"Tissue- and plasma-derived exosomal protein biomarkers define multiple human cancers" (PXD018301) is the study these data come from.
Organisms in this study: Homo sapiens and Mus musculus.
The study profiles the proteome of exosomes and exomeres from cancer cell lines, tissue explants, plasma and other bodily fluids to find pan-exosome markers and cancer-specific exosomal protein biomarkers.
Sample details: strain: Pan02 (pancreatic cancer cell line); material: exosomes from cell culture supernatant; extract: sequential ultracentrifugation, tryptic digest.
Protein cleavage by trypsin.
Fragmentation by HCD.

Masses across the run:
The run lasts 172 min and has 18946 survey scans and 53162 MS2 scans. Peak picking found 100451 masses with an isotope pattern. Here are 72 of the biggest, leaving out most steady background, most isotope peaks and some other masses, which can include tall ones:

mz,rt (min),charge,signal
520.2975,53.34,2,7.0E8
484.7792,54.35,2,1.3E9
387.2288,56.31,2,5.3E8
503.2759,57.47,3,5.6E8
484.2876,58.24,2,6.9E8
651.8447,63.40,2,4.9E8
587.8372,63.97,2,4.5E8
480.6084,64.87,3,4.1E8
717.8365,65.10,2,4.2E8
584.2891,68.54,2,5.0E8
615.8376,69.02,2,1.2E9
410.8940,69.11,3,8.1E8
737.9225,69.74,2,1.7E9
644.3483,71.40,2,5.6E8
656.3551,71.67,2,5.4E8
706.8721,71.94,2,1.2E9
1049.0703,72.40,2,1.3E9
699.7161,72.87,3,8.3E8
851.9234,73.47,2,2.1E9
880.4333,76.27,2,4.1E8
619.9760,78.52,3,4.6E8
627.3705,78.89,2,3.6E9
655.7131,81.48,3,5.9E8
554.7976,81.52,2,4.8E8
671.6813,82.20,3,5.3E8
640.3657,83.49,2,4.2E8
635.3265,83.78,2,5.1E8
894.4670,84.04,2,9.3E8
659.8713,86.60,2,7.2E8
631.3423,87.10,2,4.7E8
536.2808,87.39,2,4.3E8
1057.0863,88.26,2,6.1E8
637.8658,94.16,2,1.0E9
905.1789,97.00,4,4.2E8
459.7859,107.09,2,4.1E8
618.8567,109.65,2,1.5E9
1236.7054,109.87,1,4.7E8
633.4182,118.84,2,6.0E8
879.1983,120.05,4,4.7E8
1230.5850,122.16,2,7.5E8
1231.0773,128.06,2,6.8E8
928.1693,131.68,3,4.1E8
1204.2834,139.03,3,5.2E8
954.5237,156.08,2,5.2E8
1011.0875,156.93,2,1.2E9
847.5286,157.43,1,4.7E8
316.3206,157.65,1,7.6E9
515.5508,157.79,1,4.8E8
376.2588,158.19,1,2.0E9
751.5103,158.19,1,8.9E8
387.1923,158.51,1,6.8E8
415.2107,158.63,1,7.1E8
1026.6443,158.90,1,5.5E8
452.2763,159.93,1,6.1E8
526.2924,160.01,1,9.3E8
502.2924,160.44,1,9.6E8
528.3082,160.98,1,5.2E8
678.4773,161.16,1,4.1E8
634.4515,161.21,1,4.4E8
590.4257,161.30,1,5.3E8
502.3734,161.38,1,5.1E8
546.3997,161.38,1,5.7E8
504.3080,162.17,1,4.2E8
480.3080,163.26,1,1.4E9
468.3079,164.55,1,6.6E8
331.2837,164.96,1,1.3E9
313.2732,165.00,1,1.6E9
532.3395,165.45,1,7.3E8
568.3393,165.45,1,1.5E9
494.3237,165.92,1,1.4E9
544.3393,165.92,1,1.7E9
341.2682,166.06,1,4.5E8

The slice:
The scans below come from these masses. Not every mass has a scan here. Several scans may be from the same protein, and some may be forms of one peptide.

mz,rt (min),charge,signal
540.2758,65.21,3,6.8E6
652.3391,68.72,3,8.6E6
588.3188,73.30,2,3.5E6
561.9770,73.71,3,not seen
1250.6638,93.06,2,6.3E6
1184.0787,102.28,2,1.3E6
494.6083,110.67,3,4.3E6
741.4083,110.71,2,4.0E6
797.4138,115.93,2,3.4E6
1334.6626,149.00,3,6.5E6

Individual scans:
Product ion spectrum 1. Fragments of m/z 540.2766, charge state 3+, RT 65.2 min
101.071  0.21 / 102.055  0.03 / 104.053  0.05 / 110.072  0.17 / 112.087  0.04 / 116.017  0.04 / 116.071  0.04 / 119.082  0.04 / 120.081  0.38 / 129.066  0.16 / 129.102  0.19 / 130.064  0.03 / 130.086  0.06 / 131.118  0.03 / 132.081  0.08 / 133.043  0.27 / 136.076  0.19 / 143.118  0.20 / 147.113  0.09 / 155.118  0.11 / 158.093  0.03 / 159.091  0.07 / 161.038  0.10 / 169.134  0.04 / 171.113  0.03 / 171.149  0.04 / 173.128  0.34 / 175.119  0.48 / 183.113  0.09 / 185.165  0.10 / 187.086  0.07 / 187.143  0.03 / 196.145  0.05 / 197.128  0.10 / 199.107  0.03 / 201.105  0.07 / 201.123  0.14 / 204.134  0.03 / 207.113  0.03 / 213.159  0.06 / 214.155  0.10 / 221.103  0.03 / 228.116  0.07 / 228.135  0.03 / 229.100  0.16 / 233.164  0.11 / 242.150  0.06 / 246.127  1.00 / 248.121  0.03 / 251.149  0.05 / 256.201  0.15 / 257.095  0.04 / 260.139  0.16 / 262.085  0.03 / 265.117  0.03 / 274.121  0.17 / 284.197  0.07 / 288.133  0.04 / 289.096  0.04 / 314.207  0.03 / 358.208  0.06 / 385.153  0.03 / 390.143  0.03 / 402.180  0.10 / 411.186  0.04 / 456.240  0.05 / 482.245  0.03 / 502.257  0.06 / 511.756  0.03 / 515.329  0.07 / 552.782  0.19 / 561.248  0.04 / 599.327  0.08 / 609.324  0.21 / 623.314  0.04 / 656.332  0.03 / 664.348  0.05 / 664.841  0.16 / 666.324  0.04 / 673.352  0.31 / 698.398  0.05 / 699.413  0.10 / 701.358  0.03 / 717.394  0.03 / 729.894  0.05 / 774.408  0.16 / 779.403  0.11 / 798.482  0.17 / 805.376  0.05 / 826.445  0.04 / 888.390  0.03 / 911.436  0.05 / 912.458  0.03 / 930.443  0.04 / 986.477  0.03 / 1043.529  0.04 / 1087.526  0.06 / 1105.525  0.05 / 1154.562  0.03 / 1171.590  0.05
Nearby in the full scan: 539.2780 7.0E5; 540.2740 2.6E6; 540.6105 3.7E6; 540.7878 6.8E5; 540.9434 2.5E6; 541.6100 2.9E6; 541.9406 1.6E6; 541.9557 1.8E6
Proposed sequence: C(+57.02)LQITC(+57.02)QVGRLDR
Probability: 99%
Runners-up: nothing close
Source protein: Integrin alpha-V (Itgav, P43406)
Ion assignments:
* 101.071 = immonium Q
* 112.087 = immonium R-NH3
* 133.043 = a1
* 158.093 = y1-NH3
* 175.119 = y1
* 246.127 = a2
* 274.121 = b2
* 385.153 = b3-NH3
* 390.143 = internal TC(+57.02)Q
* 402.180 = b3
* 502.257 = y8++
* 552.782 = y9++
* 599.327 = y5-NH3
* 609.324 = y10++
* 656.332 = b11-H2O++
* 664.348 = y11-H2O++
* 664.841 = y11-NH3++
* 673.352 = y11++
* 698.398 = y6-NH3
* 729.894 = y12++
* 826.445 = y7-NH3
* 986.477 = y8-NH3
* 1087.526 = y9-NH3

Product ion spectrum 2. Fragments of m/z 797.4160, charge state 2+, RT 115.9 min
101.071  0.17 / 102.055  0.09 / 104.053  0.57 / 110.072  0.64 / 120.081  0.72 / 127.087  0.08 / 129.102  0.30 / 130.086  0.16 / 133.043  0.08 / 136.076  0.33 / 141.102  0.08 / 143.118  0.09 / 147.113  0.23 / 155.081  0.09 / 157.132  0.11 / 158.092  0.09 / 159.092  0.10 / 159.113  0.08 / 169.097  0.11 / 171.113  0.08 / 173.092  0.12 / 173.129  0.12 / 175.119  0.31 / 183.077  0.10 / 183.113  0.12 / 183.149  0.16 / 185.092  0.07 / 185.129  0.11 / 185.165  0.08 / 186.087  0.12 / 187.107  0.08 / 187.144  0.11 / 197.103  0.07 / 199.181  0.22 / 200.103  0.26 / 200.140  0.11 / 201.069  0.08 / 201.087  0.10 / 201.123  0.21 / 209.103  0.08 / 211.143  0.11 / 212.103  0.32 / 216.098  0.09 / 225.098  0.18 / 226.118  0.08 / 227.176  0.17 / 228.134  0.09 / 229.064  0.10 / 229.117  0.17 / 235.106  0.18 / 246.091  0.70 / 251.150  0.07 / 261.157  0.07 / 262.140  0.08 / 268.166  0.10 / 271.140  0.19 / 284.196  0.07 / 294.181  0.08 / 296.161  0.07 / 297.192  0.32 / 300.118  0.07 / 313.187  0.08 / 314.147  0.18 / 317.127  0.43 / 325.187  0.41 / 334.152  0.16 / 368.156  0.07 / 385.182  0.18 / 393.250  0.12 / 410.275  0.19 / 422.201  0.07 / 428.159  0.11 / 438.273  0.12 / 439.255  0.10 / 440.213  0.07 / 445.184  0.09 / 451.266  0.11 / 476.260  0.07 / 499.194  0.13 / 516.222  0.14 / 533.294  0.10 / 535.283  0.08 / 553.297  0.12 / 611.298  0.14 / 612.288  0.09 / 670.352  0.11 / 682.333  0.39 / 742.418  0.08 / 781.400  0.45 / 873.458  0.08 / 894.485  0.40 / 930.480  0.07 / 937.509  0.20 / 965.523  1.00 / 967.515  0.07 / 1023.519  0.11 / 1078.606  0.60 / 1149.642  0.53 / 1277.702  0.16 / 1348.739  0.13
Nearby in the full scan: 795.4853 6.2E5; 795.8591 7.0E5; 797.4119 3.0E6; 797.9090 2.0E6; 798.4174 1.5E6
Proposed sequence: MNAQAIALVAC(+57.02)YLR
Probability: 99%
Runners-up: nothing close
Source protein: Mesothelin (Msln, Q61468)
Ion assignments:
* 101.071 = immonium Q
* 104.053 = immonium M
* 133.043 = immonium C(cam)
* 136.076 = immonium Y
* 158.092 = y1-NH3
* 175.119 = y1
* 229.064 = b2-NH3
* 246.091 = b2
* 271.140 = internal AQA
* 284.196 = internal ALV
* 313.187 = internal QAI
* 314.147 = internal NAQ
* 317.127 = b3
* 385.182 = internal NAQA
* 428.159 = b4-NH3
* 445.184 = b4
* 451.266 = y3
* 499.194 = b5-NH3
* 516.222 = b5
* 611.298 = y4
* 682.333 = y5
* 781.400 = y6
* 894.485 = y7
* 965.523 = y8
* 1078.606 = y9
* 1149.642 = y10
* 1277.702 = y11
* 1348.739 = y12

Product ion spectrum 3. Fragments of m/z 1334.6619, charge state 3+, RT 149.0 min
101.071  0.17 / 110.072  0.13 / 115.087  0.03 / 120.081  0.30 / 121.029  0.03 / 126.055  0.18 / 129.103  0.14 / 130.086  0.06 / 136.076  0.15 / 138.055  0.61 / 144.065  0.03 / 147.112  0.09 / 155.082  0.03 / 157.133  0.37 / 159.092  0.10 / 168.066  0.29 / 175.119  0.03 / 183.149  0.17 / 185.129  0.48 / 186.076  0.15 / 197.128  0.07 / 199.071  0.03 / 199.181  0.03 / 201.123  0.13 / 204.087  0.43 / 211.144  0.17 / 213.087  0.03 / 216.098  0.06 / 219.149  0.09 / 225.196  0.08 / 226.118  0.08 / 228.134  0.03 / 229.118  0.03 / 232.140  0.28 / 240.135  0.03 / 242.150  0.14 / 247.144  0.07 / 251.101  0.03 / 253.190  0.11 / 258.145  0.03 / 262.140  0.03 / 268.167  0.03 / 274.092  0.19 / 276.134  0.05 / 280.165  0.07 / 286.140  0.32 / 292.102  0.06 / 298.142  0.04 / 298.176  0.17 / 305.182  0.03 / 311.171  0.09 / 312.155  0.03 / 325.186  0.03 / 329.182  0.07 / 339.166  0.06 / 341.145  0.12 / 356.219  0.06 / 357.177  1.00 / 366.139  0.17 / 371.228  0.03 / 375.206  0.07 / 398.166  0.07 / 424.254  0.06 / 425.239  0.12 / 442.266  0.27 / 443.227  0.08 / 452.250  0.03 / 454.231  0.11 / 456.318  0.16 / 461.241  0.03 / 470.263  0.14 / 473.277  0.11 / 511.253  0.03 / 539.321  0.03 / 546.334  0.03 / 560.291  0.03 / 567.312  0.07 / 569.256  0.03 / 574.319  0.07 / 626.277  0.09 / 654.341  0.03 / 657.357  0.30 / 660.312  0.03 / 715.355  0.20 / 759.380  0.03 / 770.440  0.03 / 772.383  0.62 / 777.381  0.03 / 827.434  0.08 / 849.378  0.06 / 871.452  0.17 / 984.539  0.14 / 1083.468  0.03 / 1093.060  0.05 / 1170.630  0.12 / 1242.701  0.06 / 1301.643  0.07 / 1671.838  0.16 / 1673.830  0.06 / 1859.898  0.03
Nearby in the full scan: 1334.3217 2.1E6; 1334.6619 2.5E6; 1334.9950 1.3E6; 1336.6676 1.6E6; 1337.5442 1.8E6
Proposed sequence: ALGDIPLSYLC(+57.02)DFSPQDLHSVPSSVMWLVGPQDLDK isolated at M+2
Probability: 90%
Runners-up: nothing close
Source protein: Mesothelin (Msln, Q61468)
Ion assignments:
* 101.071 = immonium Q
* 110.072 = immonium H
* 120.081 = immonium F
* 129.103 = y1-H2O
* 130.086 = y1-NH3
* 136.076 = immonium Y
* 147.112 = y1
* 157.133 = a2
* 159.092 = immonium W
* 185.129 = b2
* 242.150 = b3
* 262.140 = y2
* 280.165 = internal PLS-H2O
* 286.140 = internal LGD
* 298.176 = internal PLS
* 329.182 = a4
* 339.166 = b4-H2O
* 341.145 = internal PQD
* 357.177 = b4
* 398.166 = internal GPQD
* 442.266 = a5
* 452.250 = b5-H2O
* 454.231 = internal PQDL
* 461.241 = internal PLSY
* 470.263 = b5
* 539.321 = a6
* 567.312 = b6
* 569.256 = internal PQDLD
* 715.355 = y6
* 772.383 = y7
* 871.452 = y8
* 984.539 = y9
* 1170.630 = y10
* 1301.643 = y11
* 1671.838 = y15

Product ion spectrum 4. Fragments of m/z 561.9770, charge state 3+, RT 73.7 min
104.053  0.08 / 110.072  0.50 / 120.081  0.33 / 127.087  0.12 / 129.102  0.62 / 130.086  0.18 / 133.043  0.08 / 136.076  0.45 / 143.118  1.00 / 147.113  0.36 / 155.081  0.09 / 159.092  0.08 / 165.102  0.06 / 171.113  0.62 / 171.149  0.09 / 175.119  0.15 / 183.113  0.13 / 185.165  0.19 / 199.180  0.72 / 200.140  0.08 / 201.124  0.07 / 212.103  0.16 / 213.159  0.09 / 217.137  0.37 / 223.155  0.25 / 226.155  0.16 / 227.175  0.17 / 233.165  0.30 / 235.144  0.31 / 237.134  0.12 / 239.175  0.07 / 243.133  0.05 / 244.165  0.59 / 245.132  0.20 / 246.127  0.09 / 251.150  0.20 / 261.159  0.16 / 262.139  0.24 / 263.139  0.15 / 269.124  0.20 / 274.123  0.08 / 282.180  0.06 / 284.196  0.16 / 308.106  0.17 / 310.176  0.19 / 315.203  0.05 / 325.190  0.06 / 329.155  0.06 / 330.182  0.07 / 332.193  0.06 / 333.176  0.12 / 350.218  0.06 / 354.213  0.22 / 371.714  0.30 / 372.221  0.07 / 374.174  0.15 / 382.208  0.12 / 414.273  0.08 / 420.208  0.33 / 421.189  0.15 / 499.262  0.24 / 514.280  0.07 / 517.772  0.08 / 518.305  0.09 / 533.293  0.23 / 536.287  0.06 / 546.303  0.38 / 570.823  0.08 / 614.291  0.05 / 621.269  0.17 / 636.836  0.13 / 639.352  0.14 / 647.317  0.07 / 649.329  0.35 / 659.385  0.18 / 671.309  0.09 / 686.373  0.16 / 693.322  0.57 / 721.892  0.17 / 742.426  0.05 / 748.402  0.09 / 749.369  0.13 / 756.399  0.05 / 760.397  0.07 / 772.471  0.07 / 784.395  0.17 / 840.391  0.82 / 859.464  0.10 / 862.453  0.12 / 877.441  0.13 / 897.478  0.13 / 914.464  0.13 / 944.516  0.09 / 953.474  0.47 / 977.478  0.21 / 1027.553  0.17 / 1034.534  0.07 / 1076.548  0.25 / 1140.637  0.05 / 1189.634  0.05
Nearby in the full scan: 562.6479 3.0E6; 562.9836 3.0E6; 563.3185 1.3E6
Proposed sequence: LLGPNIVDLKTEEDK
Probability: 90%
Runners-up: nothing close
Source protein: Mesothelin (Msln, Q61468)
Ion assignments:
* 129.102 = y1-H2O
* 130.086 = y1-NH3
* 147.113 = y1
* 199.180 = a2
* 227.175 = b2
* 262.139 = y2
* 284.196 = b3
* 621.269 = y5
* 749.369 = y6
* 760.397 = b14-H2O++
* 862.453 = y7
* 977.478 = y8
* 1076.548 = y9
* 1189.634 = y10
Probable second peptide in the scan: AVIFC(+57.02)LSADK/2 at m/z 562.29, with b2 171.113, y3 333.176, y4 420.208, y5 533.293, y6 693.322, y7 840.391, y8 953.474

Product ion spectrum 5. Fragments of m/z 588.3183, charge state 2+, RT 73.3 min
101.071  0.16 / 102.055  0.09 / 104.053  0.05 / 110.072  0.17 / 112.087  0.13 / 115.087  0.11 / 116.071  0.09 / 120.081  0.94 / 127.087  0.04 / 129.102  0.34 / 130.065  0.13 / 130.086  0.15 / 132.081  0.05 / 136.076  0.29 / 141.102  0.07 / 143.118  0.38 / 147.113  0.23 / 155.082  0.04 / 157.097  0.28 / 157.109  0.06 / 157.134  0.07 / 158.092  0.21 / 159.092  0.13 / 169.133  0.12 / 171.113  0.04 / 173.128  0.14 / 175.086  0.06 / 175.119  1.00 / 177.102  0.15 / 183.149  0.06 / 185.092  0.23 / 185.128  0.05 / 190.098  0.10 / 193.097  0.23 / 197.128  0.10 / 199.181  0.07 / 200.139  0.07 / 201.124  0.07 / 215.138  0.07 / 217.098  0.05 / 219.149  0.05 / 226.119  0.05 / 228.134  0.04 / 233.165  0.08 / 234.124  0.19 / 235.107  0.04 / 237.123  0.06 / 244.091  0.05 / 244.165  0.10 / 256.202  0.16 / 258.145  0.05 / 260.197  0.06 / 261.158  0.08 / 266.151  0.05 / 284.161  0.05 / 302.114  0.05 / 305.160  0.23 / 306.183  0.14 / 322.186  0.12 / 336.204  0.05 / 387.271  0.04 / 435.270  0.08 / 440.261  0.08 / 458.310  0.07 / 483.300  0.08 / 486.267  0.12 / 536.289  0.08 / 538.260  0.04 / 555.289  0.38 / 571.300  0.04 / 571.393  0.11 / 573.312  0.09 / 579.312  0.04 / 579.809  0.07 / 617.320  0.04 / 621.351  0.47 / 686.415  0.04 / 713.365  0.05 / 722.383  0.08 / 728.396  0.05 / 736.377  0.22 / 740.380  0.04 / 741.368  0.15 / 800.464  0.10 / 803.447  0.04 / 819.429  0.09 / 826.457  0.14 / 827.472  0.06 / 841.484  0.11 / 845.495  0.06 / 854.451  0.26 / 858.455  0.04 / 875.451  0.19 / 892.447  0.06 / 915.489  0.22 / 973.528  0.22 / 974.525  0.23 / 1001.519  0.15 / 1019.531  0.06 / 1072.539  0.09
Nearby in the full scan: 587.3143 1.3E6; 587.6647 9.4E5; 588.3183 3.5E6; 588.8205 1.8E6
Proposed sequence: SPVRDWLFR
Probability: 99%
Runners-up: nothing close
Source protein: Mesothelin (Msln, Q61468)
Ion assignments:
* 112.087 = immonium R-NH3
* 120.081 = immonium F
* 157.097 = a2
* 157.109 = y1-H2O
* 158.092 = y1-NH3
* 159.092 = immonium W
* 169.133 = internal PV-CO
* 175.119 = y1
* 185.092 = b2
* 197.128 = internal PV
* 233.165 = internal LF-CO
* 261.158 = internal LF
* 266.151 = b3-H2O
* 284.161 = b3
* 302.114 = internal DW
* 305.160 = y2-NH3
* 322.186 = y2
* 435.270 = y3
* 440.261 = b4
* 536.289 = y8-NH3++
* 538.260 = b5-NH3
* 555.289 = b5
* 571.300 = internal RDWL
* 579.312 = p-H2O++
* 579.809 = p-NH3++
* 621.351 = y4
* 736.377 = y5
* 741.368 = b6
* 826.457 = a7
* 854.451 = b7
* 875.451 = y6-NH3
* 973.528 = y7-H2O
* 974.525 = y7-NH3
* 1001.519 = b8

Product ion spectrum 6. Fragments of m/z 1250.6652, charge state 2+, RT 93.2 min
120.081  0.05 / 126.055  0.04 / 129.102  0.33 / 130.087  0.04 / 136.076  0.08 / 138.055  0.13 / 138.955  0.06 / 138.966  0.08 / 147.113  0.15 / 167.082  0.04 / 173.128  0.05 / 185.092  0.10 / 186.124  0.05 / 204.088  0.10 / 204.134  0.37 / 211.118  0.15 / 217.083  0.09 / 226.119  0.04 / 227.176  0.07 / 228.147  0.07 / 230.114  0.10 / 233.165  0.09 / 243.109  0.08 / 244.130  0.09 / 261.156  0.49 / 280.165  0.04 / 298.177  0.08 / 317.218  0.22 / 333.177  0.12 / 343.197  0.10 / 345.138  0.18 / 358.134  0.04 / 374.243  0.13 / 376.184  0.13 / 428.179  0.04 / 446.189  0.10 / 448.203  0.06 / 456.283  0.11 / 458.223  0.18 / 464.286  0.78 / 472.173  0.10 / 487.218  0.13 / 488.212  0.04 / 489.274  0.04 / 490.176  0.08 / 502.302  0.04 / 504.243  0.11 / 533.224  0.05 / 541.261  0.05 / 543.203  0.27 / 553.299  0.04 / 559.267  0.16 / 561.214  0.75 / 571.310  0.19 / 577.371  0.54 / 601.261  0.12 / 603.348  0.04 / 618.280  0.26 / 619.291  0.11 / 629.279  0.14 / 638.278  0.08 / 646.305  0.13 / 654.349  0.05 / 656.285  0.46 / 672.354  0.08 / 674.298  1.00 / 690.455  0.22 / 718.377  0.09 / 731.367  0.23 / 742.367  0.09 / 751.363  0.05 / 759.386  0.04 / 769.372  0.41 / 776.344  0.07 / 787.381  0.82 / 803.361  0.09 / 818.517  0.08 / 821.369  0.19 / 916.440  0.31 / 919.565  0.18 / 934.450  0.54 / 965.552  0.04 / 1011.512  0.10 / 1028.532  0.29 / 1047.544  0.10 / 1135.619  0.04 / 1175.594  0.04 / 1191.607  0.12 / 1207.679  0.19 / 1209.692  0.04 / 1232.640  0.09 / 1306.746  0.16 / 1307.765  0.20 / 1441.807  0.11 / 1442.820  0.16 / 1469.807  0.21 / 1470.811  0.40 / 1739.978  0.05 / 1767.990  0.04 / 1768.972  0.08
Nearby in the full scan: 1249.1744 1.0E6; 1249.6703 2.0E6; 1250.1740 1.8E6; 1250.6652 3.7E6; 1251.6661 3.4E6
Proposed sequence: ARPVVTVNAGLEVYPSILNQDNK isolated at M+3
Probability: 90%
Runners-up: nothing close
Source protein: Integrin alpha-V (Itgav, P43406)
Ion assignments:
* 129.102 = y1-H2O
* 130.087 = y1-NH3
* 136.076 = immonium Y
* 147.113 = y1
* 211.118 = b2-NH3
* 228.147 = b2
* 244.130 = y2-NH3
* 261.156 = y2
* 376.184 = y3
* 487.218 = y4-NH3
* 504.243 = y4
* 601.261 = y5-NH3
* 618.280 = y5
* 731.367 = y6
* 965.552 = b10
* 1011.512 = y9-NH3
* 1028.532 = y9
* 1135.619 = y21++
* 1191.607 = y10
* 1207.679 = b12
* 1306.746 = b13
* 1441.807 = a14
* 1442.820 = a14 isotope
* 1469.807 = b14
* 1470.811 = b14 isotope

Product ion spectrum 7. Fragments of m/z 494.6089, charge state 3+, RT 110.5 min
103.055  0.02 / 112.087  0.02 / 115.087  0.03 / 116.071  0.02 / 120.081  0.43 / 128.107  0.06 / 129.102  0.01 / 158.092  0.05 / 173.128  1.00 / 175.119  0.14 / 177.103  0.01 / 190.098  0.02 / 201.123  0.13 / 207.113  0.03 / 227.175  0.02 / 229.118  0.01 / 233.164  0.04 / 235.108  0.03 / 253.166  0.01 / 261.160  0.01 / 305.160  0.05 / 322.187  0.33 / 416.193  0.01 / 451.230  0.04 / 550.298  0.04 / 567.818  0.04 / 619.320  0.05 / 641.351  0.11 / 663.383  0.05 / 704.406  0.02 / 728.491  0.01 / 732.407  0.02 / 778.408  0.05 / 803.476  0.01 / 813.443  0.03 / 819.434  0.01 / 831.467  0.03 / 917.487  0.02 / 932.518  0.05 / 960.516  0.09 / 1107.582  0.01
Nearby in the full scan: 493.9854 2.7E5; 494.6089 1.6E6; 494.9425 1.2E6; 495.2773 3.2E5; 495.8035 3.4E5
Proposed sequence: SLFSLRDIVEFR
Probability: 99%
Runners-up: nothing close
Source protein: Complement component receptor 1-like protein (Cr1l, Q64735)
Ion assignments:
* 112.087 = immonium R-NH3
* 120.081 = immonium F
* 158.092 = y1-NH3
* 173.128 = a2
* 175.119 = y1
* 201.123 = b2
* 207.113 = internal FS-CO
* 229.118 = internal DI
* 233.164 = internal LF-CO
* 235.108 = internal FS
* 261.160 = internal LF
* 305.160 = y2-NH3
* 322.187 = y2
* 451.230 = y3
* 550.298 = y4
* 567.818 = y9++
* 641.351 = y10++
* 663.383 = y5
* 704.406 = b6
* 778.408 = y6
* 819.434 = b7
* 917.487 = y7-NH3
* 932.518 = b8

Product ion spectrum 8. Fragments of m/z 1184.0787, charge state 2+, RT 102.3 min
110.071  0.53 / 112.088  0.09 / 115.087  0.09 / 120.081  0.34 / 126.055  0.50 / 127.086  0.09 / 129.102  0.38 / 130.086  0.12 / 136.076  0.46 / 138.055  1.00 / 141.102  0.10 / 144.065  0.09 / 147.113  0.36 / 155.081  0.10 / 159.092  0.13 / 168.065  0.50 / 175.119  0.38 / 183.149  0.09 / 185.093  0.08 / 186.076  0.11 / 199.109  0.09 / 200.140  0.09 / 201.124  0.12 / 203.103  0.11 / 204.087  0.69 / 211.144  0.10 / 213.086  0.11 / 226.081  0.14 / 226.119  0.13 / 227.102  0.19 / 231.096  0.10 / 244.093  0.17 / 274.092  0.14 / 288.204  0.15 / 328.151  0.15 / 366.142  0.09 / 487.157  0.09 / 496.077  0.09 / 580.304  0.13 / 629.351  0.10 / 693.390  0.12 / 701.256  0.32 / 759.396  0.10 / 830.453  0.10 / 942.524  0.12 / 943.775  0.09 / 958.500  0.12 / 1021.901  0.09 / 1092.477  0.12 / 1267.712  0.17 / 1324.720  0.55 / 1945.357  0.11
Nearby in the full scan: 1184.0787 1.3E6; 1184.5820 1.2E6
Proposed sequence: ENPETEEDVGPIVQHIYELR
Probability: 90%
Runners-up: nothing close
Source protein: Integrin alpha-V (Itgav, P43406)
Ion assignments:
* 110.071 = immonium H
* 112.088 = immonium R-NH3
* 136.076 = immonium Y
* 175.119 = y1
* 226.081 = b2-H2O
* 244.093 = b2
* 288.204 = y2
* 328.151 = internal PET
* 580.304 = y4
* 693.390 = y5
* 701.256 = internal PETEED
* 830.453 = y6
* 958.500 = y7
* 1267.712 = y10
* 1324.720 = y11

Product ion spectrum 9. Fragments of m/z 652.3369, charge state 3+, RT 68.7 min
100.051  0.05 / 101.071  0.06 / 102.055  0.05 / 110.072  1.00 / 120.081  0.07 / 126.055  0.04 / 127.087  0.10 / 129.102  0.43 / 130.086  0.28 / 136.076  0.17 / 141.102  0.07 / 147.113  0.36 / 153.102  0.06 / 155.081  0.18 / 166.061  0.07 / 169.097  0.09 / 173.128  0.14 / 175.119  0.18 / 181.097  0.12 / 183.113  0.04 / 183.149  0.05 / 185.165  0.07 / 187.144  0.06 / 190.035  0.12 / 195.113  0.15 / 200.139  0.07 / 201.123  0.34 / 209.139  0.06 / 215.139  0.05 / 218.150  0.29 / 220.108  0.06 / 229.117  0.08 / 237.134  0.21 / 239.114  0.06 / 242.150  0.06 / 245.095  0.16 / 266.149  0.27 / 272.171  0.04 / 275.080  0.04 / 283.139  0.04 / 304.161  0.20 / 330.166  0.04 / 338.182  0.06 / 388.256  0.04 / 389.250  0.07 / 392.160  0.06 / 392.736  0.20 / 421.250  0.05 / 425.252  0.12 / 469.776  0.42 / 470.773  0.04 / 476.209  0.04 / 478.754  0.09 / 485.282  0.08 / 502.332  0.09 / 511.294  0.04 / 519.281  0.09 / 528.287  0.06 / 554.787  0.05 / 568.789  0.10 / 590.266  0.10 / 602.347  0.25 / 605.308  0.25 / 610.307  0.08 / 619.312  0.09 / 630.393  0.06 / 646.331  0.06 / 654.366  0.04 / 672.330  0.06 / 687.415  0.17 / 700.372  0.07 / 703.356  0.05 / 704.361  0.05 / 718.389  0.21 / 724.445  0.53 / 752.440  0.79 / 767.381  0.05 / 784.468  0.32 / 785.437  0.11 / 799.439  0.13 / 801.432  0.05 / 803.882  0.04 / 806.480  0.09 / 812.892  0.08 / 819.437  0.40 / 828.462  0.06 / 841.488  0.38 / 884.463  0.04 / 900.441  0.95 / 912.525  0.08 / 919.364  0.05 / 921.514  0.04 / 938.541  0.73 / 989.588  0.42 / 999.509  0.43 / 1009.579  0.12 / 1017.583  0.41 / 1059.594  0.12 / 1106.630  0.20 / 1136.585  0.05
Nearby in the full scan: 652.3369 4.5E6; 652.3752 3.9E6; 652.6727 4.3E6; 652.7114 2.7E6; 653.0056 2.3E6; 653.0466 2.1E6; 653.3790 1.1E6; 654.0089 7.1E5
Proposed sequence: DLTLREGDVHTLGC(+57.02)GIAK
Probability: 99%
Runners-up: nothing close
Source protein: Integrin alpha-V (Itgav, P43406)
Ion assignments:
* 102.055 = immonium E
* 110.072 = immonium H
* 129.102 = y1-H2O
* 130.086 = y1-NH3
* 147.113 = y1
* 200.139 = y2-H2O
* 201.123 = a2
* 218.150 = y2
* 229.117 = b2
* 242.150 = internal GIA
* 275.080 = internal GC(+57.02)G
* 330.166 = b3
* 338.182 = internal VHT
* 388.256 = y4
* 478.754 = y9++
* 519.281 = y10-H2O++
* 528.287 = y10++
* 568.789 = b10++
* 605.308 = y6
* 610.307 = b11-H2O++
* 619.312 = b11++
* 646.331 = p-H2O+++
* 704.361 = b13++
* 718.389 = y7
* 801.432 = y8-H2O
* 803.882 = b15-H2O++
* 812.892 = b15++
* 819.437 = y8
* 900.441 = b8
* 999.509 = b9

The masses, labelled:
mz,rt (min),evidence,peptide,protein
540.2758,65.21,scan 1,C(+57.02)LQITC(+57.02)QVGRLDR,Itgav
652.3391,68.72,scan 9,DLTLREGDVHTLGC(+57.02)GIAK,Itgav
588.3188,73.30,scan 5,SPVRDWLFR,Msln
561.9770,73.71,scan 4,LLGPNIVDLKTEEDK,Msln
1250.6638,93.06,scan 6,ARPVVTVNAGLEVYPSILNQDNK isolated at M+3,Itgav
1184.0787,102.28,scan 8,ENPETEEDVGPIVQHIYELR,Itgav
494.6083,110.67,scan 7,SLFSLRDIVEFR,Cr1l
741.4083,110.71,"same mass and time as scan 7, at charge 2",SLFSLRDIVEFR,Cr1l
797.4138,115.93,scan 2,MNAQAIALVAC(+57.02)YLR,Msln
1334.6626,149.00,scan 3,ALGDIPLSYLC(+57.02)DFSPQDLHSVPSSVMWLVGPQDLDK isolated at M+2,Msln

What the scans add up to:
- Scans 1, 6, 8 and 9: 4 peptides of Integrin alpha-V (Itgav, P43406). These scans cover residues 467-489, 794-813 and 887-917 of its 1044 residues.
- Scans 2, 3, 4 and 5: 4 peptides of Mesothelin (Msln, Q61468). These scans cover residues 409-422, 434-469 and 544-567 of its 625 residues.